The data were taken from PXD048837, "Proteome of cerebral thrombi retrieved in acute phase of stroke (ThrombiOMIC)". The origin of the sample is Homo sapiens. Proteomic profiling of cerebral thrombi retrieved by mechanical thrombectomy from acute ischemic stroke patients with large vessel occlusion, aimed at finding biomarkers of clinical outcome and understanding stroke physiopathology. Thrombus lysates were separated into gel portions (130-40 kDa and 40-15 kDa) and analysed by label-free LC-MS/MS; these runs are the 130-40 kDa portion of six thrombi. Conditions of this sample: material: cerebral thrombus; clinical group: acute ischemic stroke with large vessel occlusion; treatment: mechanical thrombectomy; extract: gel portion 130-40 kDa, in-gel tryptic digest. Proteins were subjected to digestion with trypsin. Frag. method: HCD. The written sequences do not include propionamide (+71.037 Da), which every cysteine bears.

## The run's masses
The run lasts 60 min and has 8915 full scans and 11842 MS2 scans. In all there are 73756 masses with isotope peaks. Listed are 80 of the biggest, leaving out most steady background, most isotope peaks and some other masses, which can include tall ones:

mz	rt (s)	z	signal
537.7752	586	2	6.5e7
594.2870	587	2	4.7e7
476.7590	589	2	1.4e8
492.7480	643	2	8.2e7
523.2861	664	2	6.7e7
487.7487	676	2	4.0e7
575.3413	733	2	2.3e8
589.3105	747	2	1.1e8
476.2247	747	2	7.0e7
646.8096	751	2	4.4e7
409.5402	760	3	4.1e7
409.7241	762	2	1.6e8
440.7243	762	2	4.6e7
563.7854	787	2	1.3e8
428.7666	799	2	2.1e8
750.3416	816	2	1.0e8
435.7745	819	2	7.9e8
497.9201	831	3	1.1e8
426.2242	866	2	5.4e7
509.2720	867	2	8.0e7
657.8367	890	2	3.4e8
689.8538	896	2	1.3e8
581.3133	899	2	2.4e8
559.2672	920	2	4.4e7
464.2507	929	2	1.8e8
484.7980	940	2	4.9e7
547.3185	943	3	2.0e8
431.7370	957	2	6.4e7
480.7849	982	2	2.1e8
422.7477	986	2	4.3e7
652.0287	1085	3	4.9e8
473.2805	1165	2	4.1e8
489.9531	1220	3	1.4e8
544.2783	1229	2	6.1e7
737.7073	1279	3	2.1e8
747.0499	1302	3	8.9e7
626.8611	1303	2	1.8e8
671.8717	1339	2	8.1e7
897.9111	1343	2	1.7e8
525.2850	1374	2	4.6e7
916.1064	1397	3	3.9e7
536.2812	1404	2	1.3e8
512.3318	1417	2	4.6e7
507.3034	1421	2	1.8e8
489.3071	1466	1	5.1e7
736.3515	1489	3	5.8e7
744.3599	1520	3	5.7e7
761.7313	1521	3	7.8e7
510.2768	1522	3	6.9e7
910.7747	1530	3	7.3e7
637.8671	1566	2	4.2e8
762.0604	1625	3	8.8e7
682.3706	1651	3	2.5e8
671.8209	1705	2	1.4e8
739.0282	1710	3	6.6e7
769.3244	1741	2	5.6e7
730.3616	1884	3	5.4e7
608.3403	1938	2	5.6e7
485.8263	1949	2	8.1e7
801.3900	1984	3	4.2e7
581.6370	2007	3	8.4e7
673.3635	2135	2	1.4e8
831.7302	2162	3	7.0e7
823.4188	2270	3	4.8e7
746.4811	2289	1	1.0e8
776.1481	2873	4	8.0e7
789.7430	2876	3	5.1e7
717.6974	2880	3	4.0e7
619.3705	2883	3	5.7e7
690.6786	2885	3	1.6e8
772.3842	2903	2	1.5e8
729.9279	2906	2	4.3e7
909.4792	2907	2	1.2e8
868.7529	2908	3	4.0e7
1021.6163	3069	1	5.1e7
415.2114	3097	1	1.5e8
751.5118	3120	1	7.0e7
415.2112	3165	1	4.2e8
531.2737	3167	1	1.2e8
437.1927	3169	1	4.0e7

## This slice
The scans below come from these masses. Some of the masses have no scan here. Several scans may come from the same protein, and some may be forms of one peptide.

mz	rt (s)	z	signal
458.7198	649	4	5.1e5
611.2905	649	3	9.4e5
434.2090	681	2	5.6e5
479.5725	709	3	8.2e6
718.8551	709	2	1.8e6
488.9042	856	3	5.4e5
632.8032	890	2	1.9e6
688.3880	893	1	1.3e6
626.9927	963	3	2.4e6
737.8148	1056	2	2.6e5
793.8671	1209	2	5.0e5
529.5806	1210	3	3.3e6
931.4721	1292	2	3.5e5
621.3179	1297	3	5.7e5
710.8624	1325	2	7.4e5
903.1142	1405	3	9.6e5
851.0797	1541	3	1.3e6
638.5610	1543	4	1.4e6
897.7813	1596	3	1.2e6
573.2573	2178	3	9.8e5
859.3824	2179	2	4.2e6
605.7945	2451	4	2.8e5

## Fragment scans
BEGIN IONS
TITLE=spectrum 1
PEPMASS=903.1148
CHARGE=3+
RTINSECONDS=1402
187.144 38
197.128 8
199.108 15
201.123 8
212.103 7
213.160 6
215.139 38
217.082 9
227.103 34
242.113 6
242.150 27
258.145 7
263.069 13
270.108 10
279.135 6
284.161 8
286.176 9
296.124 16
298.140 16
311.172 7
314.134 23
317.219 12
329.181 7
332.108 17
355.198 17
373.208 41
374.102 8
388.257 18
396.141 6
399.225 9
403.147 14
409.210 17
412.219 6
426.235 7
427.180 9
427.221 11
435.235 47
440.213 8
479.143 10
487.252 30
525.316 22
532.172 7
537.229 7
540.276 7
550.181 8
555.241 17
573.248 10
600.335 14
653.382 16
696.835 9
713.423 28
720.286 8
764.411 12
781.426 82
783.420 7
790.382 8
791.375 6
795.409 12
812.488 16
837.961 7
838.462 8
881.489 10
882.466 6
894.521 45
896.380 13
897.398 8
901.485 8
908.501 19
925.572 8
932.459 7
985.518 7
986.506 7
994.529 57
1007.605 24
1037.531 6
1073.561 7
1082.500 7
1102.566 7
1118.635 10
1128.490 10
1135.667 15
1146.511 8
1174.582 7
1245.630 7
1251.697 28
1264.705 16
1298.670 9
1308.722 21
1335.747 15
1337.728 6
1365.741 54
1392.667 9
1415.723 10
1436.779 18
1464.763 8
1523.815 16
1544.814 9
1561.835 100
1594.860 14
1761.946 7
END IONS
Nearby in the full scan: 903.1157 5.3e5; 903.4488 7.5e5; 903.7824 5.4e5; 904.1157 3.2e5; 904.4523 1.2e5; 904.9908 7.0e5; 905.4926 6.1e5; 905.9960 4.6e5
Ions assigned: {"317.219": "y3 +GIK", "388.257": "y4 +A", "525.316": "y5 +H", "653.382": "y6 +Q", "781.426": "y7 +Q", "894.521": "y8 +L", "1007.605": "y9 +L", "1135.667": "y10 +Q", "1264.705": "y11 +E", "1335.747": "y12 +A", "1464.763": "y13 +E", "1561.835": "y14 +P", "837.961": "y15^2 +L", "1761.946": "y16 +S", "881.489": "y16^2", "994.529": "y18^2 +PE", "242.150": "b3 +AVA", "329.181": "b4 +S", "573.248": "b6 +ED", "720.286": "b7 +M(+15.99)", "1146.511": "b11", "764.411": "y7-17", "1118.635": "y10-17", "1544.814": "y14-17", "985.518": "y18-18^2", "311.172": "b4-18", "440.213": "b5-18", "555.241": "b6-18", "1082.500": "b11-64", "1128.490": "b11-18", "258.145": "internal VAS", "296.124": "internal PES-18", "298.140": "internal PEA", "314.134": "internal PES", "332.108": "internal SED", "403.147": "internal ASED", "427.180": "internal PEAE", "427.221": "internal PESL", "479.143": "internal SEDM(+15.99)", "838.462": "y15^2 13C"}
Shortlist:
#1 AVASEDM(+15.99)PESLPEAEQLLQQHAGIK [confident, 99%]

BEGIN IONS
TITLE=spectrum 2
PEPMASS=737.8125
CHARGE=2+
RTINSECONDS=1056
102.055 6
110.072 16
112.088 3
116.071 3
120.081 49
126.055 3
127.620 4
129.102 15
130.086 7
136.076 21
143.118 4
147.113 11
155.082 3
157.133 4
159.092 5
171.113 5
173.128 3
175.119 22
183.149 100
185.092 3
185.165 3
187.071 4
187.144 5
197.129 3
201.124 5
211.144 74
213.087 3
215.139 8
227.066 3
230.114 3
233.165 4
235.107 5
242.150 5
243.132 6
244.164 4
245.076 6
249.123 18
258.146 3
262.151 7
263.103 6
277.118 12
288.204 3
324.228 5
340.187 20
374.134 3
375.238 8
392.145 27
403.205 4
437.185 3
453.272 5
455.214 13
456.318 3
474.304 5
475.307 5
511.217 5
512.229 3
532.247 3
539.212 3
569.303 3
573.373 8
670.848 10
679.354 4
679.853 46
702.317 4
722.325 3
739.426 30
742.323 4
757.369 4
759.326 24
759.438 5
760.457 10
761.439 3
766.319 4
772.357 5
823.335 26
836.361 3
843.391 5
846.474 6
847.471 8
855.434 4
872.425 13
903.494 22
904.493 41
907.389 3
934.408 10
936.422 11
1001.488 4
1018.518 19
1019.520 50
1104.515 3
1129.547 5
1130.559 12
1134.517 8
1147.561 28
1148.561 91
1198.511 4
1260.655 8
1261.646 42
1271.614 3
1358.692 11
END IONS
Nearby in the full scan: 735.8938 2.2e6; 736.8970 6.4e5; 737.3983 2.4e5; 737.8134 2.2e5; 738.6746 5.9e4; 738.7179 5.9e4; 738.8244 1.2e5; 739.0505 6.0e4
Ions assigned: {"175.119": "y1 +R", "403.205": "y3 +NN", "532.247": "y4 +E", "766.319": "y6 +SM(+15.99)", "823.335": "y7 +G", "936.422": "y8 +L", "1198.511": "y10 +DF", "277.118": "b2 +FE", "392.145": "b3 +D", "539.212": "b4 +F", "702.317": "y6-64", "872.425": "y8-64", "1134.517": "y10-64", "374.134": "b3-18", "249.123": "a2", "511.217": "a4", "102.055": "E immonium", "112.088": "R-17 immonium", "120.081": "F immonium"}
Shortlist:
#1 FEDFLGSM(+15.99)ENNR [fairly confident, 90%]

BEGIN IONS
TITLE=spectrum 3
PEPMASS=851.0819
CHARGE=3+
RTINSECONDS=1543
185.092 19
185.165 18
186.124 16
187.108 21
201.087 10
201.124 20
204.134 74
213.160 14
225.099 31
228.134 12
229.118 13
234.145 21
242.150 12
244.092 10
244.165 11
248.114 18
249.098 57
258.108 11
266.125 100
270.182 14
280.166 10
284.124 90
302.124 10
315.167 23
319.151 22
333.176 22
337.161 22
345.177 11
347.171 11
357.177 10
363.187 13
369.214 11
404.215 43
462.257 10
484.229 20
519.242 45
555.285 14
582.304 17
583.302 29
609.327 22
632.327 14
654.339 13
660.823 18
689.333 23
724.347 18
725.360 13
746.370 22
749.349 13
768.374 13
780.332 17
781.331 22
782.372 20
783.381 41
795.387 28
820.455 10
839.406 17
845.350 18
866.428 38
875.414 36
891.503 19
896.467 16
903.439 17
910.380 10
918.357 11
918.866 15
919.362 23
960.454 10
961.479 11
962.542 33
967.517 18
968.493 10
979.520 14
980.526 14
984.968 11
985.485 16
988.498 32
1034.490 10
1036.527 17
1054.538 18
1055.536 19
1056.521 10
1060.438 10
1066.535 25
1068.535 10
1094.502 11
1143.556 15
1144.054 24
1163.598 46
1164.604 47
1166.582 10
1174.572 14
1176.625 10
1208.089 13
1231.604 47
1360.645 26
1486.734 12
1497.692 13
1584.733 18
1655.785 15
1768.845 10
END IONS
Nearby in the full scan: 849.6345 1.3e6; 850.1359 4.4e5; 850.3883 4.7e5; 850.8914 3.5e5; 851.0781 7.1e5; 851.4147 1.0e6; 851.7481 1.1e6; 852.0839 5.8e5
Ions assigned: {"204.134": "y2 +GK", "333.176": "y3 +E", "404.215": "y4 +A", "519.242": "y5 +D", "632.327": "y6 +I", "746.370": "y7 +N", "875.414": "y8 +E", "988.498": "y9 +L", "1174.572": "y10 +W", "1231.604": "y11 +G", "1360.645": "y12 +E", "1497.692": "y13 +H", "749.349": "y13^2", "1584.733": "y14 +S", "1655.785": "y15 +A", "1768.845": "y16 +L", "984.968": "y18^2 +AE", "1034.490": "y19^2 +V", "1143.556": "y21^2 +AF", "266.125": "b2 +HQ", "337.161": "b3 +A", "484.229": "b4 +F", "583.302": "b5 +V", "654.339": "b6 +A", "783.381": "b7 +E", "896.467": "b8 +L", "967.517": "b9 +A", "1054.538": "b10 +S", "660.823": "b12^2 +HE", "689.333": "b13^2 +G", "782.372": "b14^2 +W", "903.439": "b16^2 +LE", "960.454": "b17^2 +N", "186.124": "y2-18", "187.108": "y2-17", "315.167": "y3-18", "248.114": "b2-18", "249.098": "b2-17", "319.151": "b3-18", "1036.527": "b10-18", "201.087": "internal AE", "201.124": "internal ID-28", "225.099": "internal SH", "228.134": "internal NI", "229.118": "internal ID", "244.092": "internal EN", "258.108": "internal AEG", "347.171": "internal QAF", "357.177": "internal LEN", "1055.536": "b10 13C", "1144.054": "y21^2 13C"}
Shortlist:
#1 HQAFVAELASHEGWLENIDAEGK [confident, 99%]

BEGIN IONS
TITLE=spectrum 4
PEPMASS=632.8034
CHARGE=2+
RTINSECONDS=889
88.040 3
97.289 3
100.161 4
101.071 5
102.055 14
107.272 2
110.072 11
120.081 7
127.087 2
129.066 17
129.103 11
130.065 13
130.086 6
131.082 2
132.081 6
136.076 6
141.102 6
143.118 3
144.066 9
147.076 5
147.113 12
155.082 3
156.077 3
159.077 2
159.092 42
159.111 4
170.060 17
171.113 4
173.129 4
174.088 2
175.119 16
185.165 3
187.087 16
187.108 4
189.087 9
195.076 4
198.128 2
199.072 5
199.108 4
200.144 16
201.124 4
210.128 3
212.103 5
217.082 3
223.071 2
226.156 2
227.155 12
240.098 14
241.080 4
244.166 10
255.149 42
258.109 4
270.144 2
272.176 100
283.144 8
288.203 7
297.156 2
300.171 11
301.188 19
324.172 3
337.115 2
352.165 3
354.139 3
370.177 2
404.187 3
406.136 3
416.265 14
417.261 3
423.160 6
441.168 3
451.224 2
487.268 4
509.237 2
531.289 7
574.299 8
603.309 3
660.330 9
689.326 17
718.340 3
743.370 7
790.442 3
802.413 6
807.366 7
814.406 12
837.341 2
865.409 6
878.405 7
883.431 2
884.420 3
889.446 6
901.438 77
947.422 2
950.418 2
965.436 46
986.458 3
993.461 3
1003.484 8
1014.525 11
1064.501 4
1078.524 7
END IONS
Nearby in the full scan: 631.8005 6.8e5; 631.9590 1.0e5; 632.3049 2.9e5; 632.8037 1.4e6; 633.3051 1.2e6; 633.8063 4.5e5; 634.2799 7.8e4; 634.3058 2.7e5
Ions assigned: {"175.119": "y1 +R", "288.203": "y2 +L", "416.265": "y3 +Q", "531.289": "y4 +D", "660.330": "y5 +E", "807.366": "y6 +M(+15.99)", "404.187": "y6^2", "878.405": "y7 +A", "965.436": "y8 +S", "1078.524": "y9 +I", "300.171": "b2 +WI", "743.370": "y6-64", "814.406": "y7-64", "901.438": "y8-64", "947.422": "y8-18", "1014.525": "y9-64", "272.176": "a2", "88.040": "D immonium", "101.071": "Q immonium", "102.055": "E immonium", "159.092": "W immonium"}
Shortlist:
#1 WISAM(+15.99)EDQLR [confident, 99%]

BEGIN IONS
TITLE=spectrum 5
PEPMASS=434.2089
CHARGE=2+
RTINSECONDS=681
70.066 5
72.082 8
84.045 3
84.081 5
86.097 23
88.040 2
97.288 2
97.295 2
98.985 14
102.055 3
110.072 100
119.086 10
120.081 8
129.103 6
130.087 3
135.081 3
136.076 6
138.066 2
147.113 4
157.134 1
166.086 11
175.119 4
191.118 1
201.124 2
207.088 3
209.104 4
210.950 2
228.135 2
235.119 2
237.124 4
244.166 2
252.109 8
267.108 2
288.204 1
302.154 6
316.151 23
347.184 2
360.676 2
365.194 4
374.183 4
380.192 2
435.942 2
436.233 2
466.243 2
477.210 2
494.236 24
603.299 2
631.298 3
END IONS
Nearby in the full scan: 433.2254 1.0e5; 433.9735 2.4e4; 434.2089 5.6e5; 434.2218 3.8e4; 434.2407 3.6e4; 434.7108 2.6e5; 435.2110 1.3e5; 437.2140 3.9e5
Ions assigned: {"166.086": "y1 +F", "237.124": "y2 +A", "374.183": "y3 +H", "252.109": "b2 +HN", "365.194": "b3 +L", "494.236": "b4 +E", "631.298": "b5 +H", "316.151": "b5^2", "347.184": "b3-18", "477.210": "b4-17", "466.243": "a4", "603.299": "a5", "209.104": "internal HA", "228.135": "internal NL", "267.108": "internal EH", "380.192": "internal LEH", "84.045": "E-18 immonium", "86.097": "L/I immonium", "102.055": "E immonium", "110.072": "H immonium", "120.081": "F immonium"}
Shortlist:
#1 HNLEHAF [fairly confident, 90%]

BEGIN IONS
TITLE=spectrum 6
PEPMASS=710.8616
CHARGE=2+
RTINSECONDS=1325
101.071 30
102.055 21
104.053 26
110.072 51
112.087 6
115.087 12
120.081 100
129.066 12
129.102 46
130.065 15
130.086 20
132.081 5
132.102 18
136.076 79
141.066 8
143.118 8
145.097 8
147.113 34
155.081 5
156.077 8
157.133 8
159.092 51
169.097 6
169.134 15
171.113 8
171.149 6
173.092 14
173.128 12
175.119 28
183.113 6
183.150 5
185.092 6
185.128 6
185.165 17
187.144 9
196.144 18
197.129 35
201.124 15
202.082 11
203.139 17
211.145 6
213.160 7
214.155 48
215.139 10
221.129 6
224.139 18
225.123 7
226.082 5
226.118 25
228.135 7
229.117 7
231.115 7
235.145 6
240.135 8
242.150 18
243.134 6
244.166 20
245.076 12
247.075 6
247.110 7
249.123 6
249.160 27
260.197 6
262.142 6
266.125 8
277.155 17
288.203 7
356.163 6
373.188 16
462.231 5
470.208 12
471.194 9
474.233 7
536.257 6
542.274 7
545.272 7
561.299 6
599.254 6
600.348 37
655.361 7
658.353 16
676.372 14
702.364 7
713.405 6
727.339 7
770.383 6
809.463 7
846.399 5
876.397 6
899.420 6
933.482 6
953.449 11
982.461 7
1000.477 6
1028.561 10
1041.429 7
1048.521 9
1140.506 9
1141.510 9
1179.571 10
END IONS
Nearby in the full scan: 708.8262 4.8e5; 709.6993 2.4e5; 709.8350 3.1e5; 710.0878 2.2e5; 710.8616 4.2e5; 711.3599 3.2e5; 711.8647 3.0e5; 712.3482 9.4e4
Ions assigned: {"132.102": "y1 +L", "203.139": "y2 +A", "676.372": "y6", "1179.571": "y10", "242.150": "b2 +QL", "373.188": "b3 +M", "185.128": "y2-18", "561.299": "y5-18", "658.353": "y6-18", "224.139": "b2-18", "225.123": "b2-17", "356.163": "b3-17", "470.208": "b4-18", "471.194": "b4-17", "599.254": "b5-18", "727.339": "b6-18", "101.071": "a1", "214.155": "a2", "474.233": "internal PQFT", "545.272": "internal PQFTA", "102.055": "E immonium", "104.053": "M immonium", "120.081": "F immonium"}
Shortlist:
#1 QLMDEKPQFTAL [leaning, 75%]
#2 another sequence or form [doubtful, 25%]

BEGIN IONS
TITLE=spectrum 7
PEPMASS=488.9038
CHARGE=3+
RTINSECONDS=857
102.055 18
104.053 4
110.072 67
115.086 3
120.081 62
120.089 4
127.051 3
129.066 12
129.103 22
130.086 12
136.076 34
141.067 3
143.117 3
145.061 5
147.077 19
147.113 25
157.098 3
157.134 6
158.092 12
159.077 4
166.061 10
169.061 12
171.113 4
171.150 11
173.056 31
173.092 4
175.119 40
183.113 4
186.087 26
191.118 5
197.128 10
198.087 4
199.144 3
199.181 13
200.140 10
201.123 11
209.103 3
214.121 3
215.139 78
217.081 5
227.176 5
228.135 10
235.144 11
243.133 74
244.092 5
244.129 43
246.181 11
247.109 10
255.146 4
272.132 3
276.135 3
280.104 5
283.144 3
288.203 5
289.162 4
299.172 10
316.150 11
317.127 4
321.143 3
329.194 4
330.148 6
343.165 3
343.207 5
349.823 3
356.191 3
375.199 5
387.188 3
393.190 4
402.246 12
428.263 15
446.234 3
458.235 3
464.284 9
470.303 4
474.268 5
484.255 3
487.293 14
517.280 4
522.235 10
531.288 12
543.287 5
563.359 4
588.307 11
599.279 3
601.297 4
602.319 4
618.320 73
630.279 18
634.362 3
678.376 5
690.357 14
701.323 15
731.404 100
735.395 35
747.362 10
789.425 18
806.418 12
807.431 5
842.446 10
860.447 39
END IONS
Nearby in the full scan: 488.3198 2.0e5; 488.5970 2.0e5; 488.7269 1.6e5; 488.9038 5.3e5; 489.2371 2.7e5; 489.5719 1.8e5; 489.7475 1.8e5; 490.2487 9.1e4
Ions assigned: {"175.119": "y1 +R", "375.199": "y3 +AE", "474.268": "y4 +V", "588.307": "y5 +N", "806.418": "y7 +AF", "166.061": "b1 +(+27.99)-H", "280.104": "b2 +N", "393.190": "b3 +L", "522.235": "b4 +E", "330.148": "b5^2 +H", "158.092": "y1-17", "321.143": "b5-18^2", "102.055": "E immonium", "110.072": "H immonium", "120.081": "F immonium"}
Shortlist:
#1 (+27.99)-HNLEHAFNVAER [tentative, 60%]
#2 another sequence or form [tentative, 40%]

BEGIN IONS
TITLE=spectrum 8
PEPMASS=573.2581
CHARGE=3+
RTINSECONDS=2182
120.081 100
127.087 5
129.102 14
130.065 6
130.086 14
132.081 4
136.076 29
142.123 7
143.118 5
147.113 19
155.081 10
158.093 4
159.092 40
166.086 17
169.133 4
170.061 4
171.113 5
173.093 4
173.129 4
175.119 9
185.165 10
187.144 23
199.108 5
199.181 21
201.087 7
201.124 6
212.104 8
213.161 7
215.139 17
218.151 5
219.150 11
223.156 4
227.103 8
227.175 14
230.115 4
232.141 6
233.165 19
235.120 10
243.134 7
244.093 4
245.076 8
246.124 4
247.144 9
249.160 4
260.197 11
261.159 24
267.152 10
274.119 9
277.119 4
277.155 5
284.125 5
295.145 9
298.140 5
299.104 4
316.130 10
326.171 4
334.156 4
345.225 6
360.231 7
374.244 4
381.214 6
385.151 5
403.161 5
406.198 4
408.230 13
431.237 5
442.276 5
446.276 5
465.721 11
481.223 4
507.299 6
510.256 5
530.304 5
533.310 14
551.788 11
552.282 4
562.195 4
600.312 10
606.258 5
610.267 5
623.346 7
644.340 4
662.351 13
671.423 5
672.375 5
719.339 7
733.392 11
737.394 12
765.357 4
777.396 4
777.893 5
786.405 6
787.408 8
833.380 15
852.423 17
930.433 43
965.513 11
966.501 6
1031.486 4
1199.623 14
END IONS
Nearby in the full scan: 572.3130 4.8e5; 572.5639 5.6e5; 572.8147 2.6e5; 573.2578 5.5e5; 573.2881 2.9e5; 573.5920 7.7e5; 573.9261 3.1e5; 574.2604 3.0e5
Ions assigned: {"147.113": "y1 +K", "260.197": "y2 +I", "446.276": "y3 +W", "533.310": "y4 +S", "662.351": "y5 +E", "733.392": "y6 +A", "295.145": "b2 +FF", "481.223": "b3 +W", "610.267": "b4 +E", "129.102": "y1-18", "130.086": "y1-17", "644.340": "y5-18", "385.151": "internal ESW-18", "403.161": "internal ESW", "562.195": "internal WEMD", "120.081": "F immonium", "159.092": "W immonium"}
Shortlist:
#1 FFWEMDEAESWIK [confident, 99%]

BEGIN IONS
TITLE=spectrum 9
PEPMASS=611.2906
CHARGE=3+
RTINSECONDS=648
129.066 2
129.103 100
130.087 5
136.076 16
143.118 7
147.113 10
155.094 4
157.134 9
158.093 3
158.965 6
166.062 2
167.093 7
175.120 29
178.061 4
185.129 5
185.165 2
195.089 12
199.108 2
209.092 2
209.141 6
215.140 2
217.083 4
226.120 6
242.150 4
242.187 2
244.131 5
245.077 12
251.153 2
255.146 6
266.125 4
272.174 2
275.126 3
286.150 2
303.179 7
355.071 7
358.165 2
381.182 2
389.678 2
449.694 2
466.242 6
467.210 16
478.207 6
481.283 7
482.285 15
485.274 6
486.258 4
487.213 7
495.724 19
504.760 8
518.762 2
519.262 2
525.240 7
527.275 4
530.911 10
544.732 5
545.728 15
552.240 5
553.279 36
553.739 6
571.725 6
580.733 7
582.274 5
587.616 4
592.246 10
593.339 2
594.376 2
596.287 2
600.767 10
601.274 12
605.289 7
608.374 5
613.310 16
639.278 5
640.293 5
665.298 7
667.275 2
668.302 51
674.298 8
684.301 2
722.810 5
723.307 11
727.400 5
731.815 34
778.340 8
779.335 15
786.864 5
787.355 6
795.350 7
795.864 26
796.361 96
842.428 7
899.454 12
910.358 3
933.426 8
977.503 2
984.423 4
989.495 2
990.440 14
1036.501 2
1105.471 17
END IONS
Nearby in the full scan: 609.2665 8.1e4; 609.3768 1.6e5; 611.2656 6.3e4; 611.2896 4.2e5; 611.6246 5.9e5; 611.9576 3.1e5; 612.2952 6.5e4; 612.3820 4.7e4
Ions assigned: {"175.120": "y1 +R", "303.179": "y2 +Q", "466.242": "y3 +Y", "553.279": "y4 +S", "668.302": "y5 +D", "796.361": "y6 +Q", "933.426": "y7 +H", "467.210": "y7^2", "990.440": "y8 +G", "495.724": "y8^2", "1105.471": "y9 +D", "674.298": "y11^2 +EI", "731.815": "y12^2 +D", "795.864": "y13^2 +K", "530.911": "y13^3", "587.616": "y15^3 +GI", "129.066": "b2 +AG", "242.150": "b3 +I", "485.274": "b5 +KD", "727.400": "b7 +EI", "842.428": "b8 +D", "899.454": "b9 +G", "1036.501": "b10 +H", "518.762": "b10^2", "158.093": "y1-17", "286.150": "y2-17", "779.335": "y6-17", "389.678": "y6-18^2", "487.213": "y8-17^2", "601.274": "y10-17^2", "665.298": "y11-18^2", "722.810": "y12-18^2", "723.307": "y12-17^2", "786.864": "y13-18^2", "787.355": "y13-17^2", "605.289": "precursor-18^3", "167.093": "internal GH-28", "195.089": "internal GH", "217.083": "internal DE-28", "242.187": "internal IK", "244.131": "internal KD", "245.077": "internal DE", "266.125": "internal HQ", "358.165": "internal DEI", "486.258": "internal IKDE", "136.076": "Y immonium", "519.262": "b10^2 13C"}
Shortlist:
#1 AGIKDEIDGHQDSYQR [confident, 99%]

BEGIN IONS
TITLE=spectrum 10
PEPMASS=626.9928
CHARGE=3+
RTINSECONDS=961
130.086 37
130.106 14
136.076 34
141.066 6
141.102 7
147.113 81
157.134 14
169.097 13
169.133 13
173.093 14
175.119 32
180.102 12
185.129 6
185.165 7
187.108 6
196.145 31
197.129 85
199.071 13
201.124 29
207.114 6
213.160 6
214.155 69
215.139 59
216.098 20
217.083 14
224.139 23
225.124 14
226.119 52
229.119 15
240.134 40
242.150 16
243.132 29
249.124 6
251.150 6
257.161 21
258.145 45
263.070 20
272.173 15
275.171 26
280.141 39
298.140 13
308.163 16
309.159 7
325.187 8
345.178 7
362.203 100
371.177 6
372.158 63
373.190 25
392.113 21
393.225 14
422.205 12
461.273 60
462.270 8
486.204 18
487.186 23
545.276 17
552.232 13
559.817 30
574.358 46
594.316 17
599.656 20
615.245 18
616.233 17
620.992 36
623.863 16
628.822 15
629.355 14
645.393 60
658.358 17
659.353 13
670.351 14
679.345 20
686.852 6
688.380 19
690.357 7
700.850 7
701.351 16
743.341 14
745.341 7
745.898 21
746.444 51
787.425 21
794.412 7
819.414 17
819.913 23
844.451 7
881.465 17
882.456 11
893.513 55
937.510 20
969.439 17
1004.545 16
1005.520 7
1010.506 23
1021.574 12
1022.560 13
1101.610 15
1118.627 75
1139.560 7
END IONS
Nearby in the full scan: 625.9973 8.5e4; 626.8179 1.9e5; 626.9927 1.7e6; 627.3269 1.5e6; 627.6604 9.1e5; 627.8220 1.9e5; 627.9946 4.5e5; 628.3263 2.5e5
Ions assigned: {"147.113": "y1 +K", "275.171": "y2 +Q", "362.203": "y3 +S", "461.273": "y4 +V", "574.358": "y5 +L", "645.393": "y6 +A", "746.444": "y7 +T", "893.513": "y8 +F", "1021.574": "y9 +Q", "1118.627": "y10 +P", "559.817": "y10^2", "623.863": "y11^2 +K", "688.380": "y12^2 +E", "745.898": "y13^2 +D", "819.414": "y14^2 +M(+15.99)", "242.150": "b2 +QL", "130.086": "y1-17", "257.161": "y2-18", "258.145": "y2-17", "345.178": "y3-17", "173.093": "y3-17^2", "1004.545": "y9-17", "1101.610": "y10-17", "224.139": "b2-18", "225.124": "b2-17", "325.187": "b3-64", "371.177": "b3-18", "372.158": "b3-17", "486.204": "b4-18", "487.186": "b4-17", "615.245": "b5-18", "616.233": "b5-17", "743.341": "b6-18", "969.439": "b8-17", "700.850": "b12-18^2", "701.351": "b12-17^2", "214.155": "a2", "620.992": "precursor-18^3", "157.134": "internal AL-28", "169.097": "internal VS-18", "185.129": "internal AL", "185.165": "internal LV-28", "187.108": "internal VS", "213.160": "internal LV", "216.098": "internal SQ", "226.119": "internal PQ", "249.124": "internal FT", "263.070": "internal M(+15.99)D", "373.190": "internal PQF", "392.113": "internal M(+15.99)DE", "545.276": "internal PQFTA", "658.358": "internal PQFTAL", "819.913": "y14^2 13C"}
Shortlist:
#1 QLM(+15.99)DEKPQFTALVSQK [confident, 99%]

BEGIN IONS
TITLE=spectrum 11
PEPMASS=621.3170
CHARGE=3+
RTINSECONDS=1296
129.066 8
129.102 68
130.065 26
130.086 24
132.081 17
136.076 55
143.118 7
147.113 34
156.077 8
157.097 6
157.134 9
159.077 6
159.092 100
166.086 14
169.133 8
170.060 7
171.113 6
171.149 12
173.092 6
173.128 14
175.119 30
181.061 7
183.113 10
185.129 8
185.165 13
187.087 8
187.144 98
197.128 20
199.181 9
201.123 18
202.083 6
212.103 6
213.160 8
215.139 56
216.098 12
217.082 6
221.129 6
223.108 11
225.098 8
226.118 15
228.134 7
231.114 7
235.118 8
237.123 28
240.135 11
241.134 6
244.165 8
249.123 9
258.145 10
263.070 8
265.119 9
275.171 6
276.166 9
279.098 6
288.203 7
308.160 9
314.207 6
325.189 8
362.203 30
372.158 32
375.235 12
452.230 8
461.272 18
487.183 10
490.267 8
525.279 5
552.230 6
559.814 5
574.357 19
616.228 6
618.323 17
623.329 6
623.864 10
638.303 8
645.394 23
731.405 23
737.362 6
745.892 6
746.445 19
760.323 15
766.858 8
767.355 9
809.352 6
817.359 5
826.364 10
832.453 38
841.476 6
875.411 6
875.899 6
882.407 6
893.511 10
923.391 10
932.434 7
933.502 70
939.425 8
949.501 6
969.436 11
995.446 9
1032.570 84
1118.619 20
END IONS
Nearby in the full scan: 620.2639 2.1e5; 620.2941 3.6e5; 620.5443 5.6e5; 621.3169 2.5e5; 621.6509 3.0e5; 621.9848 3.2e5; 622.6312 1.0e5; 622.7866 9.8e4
Compared with scan 10, this peptide measures about 17.03 Da lighter. Recurring here: scan 10's y5, y6, y7, y8, y10, y10^2, y11^2 and y13^2.
Ions assigned: {"147.113": "y1 +K", "275.171": "y2 +Q", "362.203": "y3 +S", "461.272": "y4 +V", "574.357": "y5 +L", "645.394": "y6 +A", "746.445": "y7 +T", "893.511": "y8 +F", "1118.619": "y10 +PQ", "559.814": "y10^2", "623.864": "y11^2 +K", "745.892": "y13^2 +DE", "372.158": "b3 +(-17.03)-QLM(+15.99)", "487.183": "b4 +D", "616.228": "b5 +E", "969.436": "b8 +KPQ", "129.102": "y1-18", "130.086": "y1-17", "258.145": "y2-17", "173.092": "y3-17^2", "308.160": "b3-64", "552.230": "b5-64", "197.128": "a2"}
Shortlist:
#1 (-17.03)-QLM(+15.99)DEKPQFTALVSQK [confident, 99%]

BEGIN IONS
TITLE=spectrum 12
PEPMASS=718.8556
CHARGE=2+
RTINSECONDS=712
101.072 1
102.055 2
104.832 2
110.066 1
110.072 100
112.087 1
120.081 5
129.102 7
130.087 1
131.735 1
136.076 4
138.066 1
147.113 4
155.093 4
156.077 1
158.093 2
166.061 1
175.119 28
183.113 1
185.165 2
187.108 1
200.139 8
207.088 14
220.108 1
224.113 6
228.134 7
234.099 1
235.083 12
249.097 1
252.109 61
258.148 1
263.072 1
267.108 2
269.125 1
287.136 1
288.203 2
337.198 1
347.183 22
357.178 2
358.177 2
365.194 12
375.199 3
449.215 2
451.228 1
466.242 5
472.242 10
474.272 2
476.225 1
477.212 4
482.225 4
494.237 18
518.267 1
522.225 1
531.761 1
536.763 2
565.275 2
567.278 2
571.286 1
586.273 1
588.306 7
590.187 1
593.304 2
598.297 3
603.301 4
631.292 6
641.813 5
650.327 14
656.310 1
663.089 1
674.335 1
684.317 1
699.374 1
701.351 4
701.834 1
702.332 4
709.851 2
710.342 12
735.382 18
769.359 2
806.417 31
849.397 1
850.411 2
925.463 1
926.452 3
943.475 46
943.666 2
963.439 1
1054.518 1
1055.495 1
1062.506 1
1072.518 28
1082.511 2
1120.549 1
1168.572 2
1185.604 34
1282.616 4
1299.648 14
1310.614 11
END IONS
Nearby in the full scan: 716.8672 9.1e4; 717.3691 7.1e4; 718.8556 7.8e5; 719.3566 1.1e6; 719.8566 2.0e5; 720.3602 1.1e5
Compared with scan 5, this peptide measures about 569.29 Da heavier. Shared peaks include scan 5's b2, b3, b4 and b5. Shifted by that mass: that scan's y1 to 735.382 (y6 here), y2 to 806.417 (y7 here), y3 to 943.475 (y8 here).
Ions assigned: {"175.119": "y1 +R", "375.199": "y3 +AE", "474.272": "y4 +V", "588.306": "y5 +N", "735.382": "y6 +F", "806.417": "y7 +A", "943.475": "y8 +H", "472.242": "y8^2", "1072.518": "y9 +E", "536.763": "y9^2", "1185.604": "y10 +L", "593.304": "y10^2", "1299.648": "y11 +N", "650.327": "y11^2", "252.109": "b2 +HN", "365.194": "b3 +L", "494.237": "b4 +E", "631.292": "b5 +H", "702.332": "b6 +A", "849.397": "b7 +F", "963.439": "b8 +N", "482.225": "b8^2", "1062.506": "b9 +V", "531.761": "b9^2", "567.278": "b10^2 +A", "158.093": "y1-17", "287.136": "y2-17", "358.177": "y3-17", "571.286": "y5-17", "925.463": "y8-18", "926.452": "y8-17", "1054.518": "y9-18", "1055.495": "y9-17", "1168.572": "y10-17", "1282.616": "y11-17", "641.813": "y11-17^2", "234.099": "b2-18", "235.083": "b2-17", "347.183": "b3-18", "476.225": "b4-18", "477.212": "b4-17", "684.317": "b6-18", "224.113": "a2", "337.198": "a3", "466.242": "a4", "603.301": "a5", "674.335": "a6", "709.851": "precursor-18^2", "710.342": "precursor-17^2", "200.139": "internal NL-28", "228.134": "internal NL", "249.097": "internal EH-18", "267.108": "internal EH", "357.178": "internal NLE", "451.228": "internal LEHA", "102.055": "E immonium", "110.072": "H immonium", "112.087": "R-17 immonium", "120.081": "F immonium"}
Shortlist:
#1 HNLEHAFNVAER [confident, 99%]

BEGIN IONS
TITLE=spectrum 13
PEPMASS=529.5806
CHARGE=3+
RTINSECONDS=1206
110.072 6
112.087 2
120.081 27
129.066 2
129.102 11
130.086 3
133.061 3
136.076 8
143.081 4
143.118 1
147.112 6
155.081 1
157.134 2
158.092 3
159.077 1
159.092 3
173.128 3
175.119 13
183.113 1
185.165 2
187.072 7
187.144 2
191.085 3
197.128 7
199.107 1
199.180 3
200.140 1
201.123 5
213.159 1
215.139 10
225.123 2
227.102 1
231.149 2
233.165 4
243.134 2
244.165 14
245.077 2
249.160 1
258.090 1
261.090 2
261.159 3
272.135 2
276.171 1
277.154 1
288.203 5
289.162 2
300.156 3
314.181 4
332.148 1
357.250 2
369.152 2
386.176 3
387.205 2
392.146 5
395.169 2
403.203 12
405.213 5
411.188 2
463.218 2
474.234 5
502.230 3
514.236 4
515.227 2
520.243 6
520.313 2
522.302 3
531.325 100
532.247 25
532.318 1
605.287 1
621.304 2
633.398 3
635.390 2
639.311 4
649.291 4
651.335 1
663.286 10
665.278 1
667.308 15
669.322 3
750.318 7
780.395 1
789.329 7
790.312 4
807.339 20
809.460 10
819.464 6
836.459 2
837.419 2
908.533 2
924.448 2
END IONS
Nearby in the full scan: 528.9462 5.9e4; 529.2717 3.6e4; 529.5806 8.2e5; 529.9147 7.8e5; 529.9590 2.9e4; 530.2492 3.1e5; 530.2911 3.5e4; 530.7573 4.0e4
Against scan 2, this peptide measures about 112.11 Da heavier. The peaks in common include scan 2's y1, y3 and y4.
Ions assigned: {"175.119": "y1 +R", "289.162": "y2 +N", "403.203": "y3 +N", "532.247": "y4 +E", "663.286": "y5 +M", "332.148": "y5^2", "750.318": "y6 +S", "807.339": "y7 +G", "276.171": "b2 +KF", "405.213": "b3 +E", "520.243": "b4 +D", "667.308": "b5 +F", "780.395": "b6 +L", "837.419": "b7 +G", "924.448": "b8 +S", "158.092": "y1-17", "272.135": "y2-17", "386.176": "y3-17", "514.236": "y4-18", "515.227": "y4-17", "789.329": "y7-18", "790.312": "y7-17", "395.169": "y7-18^2", "387.205": "b3-18", "502.230": "b4-18", "649.291": "b5-18", "639.311": "a5", "392.146": "internal FED", "112.087": "R-17 immonium", "120.081": "F immonium"}
Shortlist:
#1 KFEDFLGSMENNR [confident, 99%]

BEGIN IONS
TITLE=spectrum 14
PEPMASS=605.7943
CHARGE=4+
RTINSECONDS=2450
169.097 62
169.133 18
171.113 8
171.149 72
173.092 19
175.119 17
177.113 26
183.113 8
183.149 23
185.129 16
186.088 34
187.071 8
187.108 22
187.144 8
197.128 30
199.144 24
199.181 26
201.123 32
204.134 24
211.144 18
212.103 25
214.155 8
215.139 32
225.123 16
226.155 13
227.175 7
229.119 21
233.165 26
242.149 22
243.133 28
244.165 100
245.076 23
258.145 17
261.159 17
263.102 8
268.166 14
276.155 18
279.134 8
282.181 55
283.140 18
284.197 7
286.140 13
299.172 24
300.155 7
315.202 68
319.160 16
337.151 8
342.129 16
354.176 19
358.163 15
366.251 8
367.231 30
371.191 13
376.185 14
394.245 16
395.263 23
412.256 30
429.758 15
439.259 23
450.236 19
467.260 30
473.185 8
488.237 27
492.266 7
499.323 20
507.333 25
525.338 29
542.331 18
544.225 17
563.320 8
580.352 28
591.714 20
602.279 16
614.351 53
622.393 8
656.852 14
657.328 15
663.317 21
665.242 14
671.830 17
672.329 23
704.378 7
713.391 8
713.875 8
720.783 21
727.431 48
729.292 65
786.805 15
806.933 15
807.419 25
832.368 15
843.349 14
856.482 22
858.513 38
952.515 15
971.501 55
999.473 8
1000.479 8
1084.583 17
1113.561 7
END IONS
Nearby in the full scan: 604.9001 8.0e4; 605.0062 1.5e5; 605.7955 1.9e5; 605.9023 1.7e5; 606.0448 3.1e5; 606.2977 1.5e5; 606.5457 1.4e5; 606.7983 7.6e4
Ions assigned: {"276.155": "y2 +EK", "488.237": "y4 +PD", "602.279": "y5 +N", "832.368": "y7 +TE", "729.292": "y12^2", "786.805": "y13^2 +D", "843.349": "y14^2 +L", "242.149": "b2 +QL", "299.172": "b3 +G", "412.256": "b4 +I", "525.338": "b5 +I", "622.393": "b6 +P", "258.145": "y2-18", "720.783": "y12-17^2", "225.123": "b2-17", "394.245": "b4-18", "507.333": "b5-18", "214.155": "a2"}
Shortlist:
#1 QLGIIPLLDPEDVFTENPDEK + a calcium ion in place of two protons (+37.947 Da) (site open) [fairly confident, 90%]

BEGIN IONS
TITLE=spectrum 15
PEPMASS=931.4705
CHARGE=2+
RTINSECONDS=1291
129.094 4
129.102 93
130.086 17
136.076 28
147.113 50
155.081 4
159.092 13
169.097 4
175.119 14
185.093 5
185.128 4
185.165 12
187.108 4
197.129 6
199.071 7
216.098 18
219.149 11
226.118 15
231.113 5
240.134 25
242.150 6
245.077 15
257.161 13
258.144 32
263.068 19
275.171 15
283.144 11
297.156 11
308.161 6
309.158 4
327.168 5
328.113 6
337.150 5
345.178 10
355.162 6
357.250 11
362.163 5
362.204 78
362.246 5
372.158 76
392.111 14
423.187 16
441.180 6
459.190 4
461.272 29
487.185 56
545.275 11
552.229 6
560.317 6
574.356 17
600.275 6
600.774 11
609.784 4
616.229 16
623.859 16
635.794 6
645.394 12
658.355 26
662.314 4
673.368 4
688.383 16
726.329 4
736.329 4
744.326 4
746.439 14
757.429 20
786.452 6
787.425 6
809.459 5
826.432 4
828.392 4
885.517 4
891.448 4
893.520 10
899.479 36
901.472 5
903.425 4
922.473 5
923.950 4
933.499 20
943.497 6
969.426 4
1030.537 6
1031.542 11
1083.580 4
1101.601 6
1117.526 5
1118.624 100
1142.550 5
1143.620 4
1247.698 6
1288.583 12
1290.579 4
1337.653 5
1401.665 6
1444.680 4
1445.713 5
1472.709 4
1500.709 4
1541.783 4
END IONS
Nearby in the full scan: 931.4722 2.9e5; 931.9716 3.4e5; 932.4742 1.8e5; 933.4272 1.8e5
Same neutral mass as scan 11, in a different charge state and at about the same time. The peaks in common include that scan's y3, y4, y5, y6, y7, y8, y10 and y11^2.
Ions assigned: {"147.113": "y1 +K", "275.171": "y2 +Q", "362.204": "y3 +S", "461.272": "y4 +V", "574.356": "y5 +L", "645.394": "y6 +A", "746.439": "y7 +T", "893.520": "y8 +F", "1118.624": "y10 +PQ", "623.859": "y11^2 +K", "688.383": "y12^2 +E", "372.158": "b3 +(-17.03)-QLM(+15.99)", "487.185": "b4 +D", "616.229": "b5 +E", "744.326": "b6 +K", "969.426": "b8 +PQ", "1288.583": "b11 +FTA", "1401.665": "b12 +L", "129.102": "y1-18", "130.086": "y1-17", "257.161": "y2-18", "258.144": "y2-17", "345.178": "y3-17", "1101.601": "y10-17", "308.161": "b3-64", "423.187": "b4-64", "552.229": "b5-64", "600.275": "b10-18^2", "635.794": "b11-18^2", "197.129": "a2", "459.190": "a4", "922.473": "precursor-18^2", "169.097": "internal VS-18", "185.128": "internal AL", "187.108": "internal VS", "216.098": "internal SQ", "226.118": "internal PQ", "245.077": "internal DE", "263.068": "internal M(+15.99)D", "392.111": "internal M(+15.99)DE", "545.275": "internal PQFTA", "658.355": "internal PQFTAL"}
Shortlist:
#1 (-17.03)-QLM(+15.99)DEKPQFTALVSQK [confident, 99%]

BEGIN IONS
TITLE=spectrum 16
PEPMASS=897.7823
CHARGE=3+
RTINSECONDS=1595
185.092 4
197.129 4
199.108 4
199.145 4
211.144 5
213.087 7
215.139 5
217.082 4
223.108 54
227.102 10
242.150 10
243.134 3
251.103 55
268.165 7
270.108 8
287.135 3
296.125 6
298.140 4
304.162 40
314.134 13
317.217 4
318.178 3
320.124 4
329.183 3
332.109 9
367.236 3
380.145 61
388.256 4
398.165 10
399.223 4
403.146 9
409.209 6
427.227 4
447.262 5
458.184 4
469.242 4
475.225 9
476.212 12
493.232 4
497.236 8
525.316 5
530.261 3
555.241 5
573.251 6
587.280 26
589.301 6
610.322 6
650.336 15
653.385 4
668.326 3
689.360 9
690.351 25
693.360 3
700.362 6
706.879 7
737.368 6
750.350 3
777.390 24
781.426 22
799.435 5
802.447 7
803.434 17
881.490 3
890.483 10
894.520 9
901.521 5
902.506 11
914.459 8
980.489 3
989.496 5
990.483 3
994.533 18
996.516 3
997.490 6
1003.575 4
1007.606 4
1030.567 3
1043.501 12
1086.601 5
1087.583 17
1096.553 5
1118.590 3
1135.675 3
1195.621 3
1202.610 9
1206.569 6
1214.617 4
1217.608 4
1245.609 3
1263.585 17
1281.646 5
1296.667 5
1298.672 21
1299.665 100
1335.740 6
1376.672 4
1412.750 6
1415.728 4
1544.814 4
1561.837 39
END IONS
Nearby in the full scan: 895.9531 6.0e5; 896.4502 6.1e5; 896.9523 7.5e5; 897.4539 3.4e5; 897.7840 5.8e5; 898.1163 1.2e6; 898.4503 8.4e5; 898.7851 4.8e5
Relative to scan 1, this peptide measures about 16.00 Da lighter. Shared peaks include scan 1's y7, y8, y9, y10, y12, y14, y16^2 and y18^2.
Ions assigned: {"317.217": "y3 +GIK", "388.256": "y4 +A", "525.316": "y5 +H", "653.385": "y6 +Q", "781.426": "y7 +Q", "894.520": "y8 +L", "1007.606": "y9 +L", "1135.675": "y10 +Q", "1335.740": "y12 +AE", "1561.837": "y14 +PE", "881.490": "y16^2 +SL", "994.533": "y18^2 +PE", "242.150": "b3 +AVA", "329.183": "b4 +S", "573.251": "b6 +ED", "1544.814": "y14-17", "555.241": "b6-18"}
Shortlist:
#1 AVASEDMPESLPEAEQLLQQHAGIK [fairly confident, 90%]

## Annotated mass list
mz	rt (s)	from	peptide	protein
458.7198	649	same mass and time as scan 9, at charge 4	AGIKDEIDGHQDSYQR	SPTB
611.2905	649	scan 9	AGIKDEIDGHQDSYQR	SPTB
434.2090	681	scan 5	HNLEHAF	SPTB
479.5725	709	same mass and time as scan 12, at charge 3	HNLEHAFNVAER	SPTB
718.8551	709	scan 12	HNLEHAFNVAER	SPTB
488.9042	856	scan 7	(+27.99)-HNLEHAFNVAER (uncertain)	SPTB, if the peptide is right
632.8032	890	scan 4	WISAM(+15.99)EDQLR	SPTB
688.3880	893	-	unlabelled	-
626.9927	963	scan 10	QLM(+15.99)DEKPQFTALVSQK	SPTB
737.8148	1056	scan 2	FEDFLGSM(+15.99)ENNR	SPTB
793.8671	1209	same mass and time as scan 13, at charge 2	KFEDFLGSMENNR	SPTB
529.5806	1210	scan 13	KFEDFLGSMENNR	SPTB
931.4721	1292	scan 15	(-17.03)-QLM(+15.99)DEKPQFTALVSQK	SPTB
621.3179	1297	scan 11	(-17.03)-QLM(+15.99)DEKPQFTALVSQK	SPTB
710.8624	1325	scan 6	QLMDEKPQFTAL (uncertain)	SPTB, if the peptide is right
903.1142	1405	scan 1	AVASEDM(+15.99)PESLPEAEQLLQQHAGIK	SPTB
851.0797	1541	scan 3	HQAFVAELASHEGWLENIDAEGK	SPTB
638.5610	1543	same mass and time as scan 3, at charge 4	HQAFVAELASHEGWLENIDAEGK	SPTB
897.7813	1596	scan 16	AVASEDMPESLPEAEQLLQQHAGIK	SPTB
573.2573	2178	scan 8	FFWEMDEAESWIK	SPTB
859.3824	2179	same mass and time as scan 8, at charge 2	FFWEMDEAESWIK	SPTB
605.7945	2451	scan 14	QLGIIPLLDPEDVFTENPDEK with a calcium ion in place of two protons (+37.947 Da) (unlocalised)	SPTB

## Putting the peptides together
- Scans 1, 2, 3, 4, 5, 8, 9, 10, 11, 12, 13, 14, 15 and 16: 11 peptides of Spectrin beta chain, erythrocytic (SPTB, P11277). These scans cover residues 232-264, 642-654, 1083-1119, 1209-1221, 1315-1353 and 1394-1403 of its 2137 residues. Scans 6 and 7 may belong here too.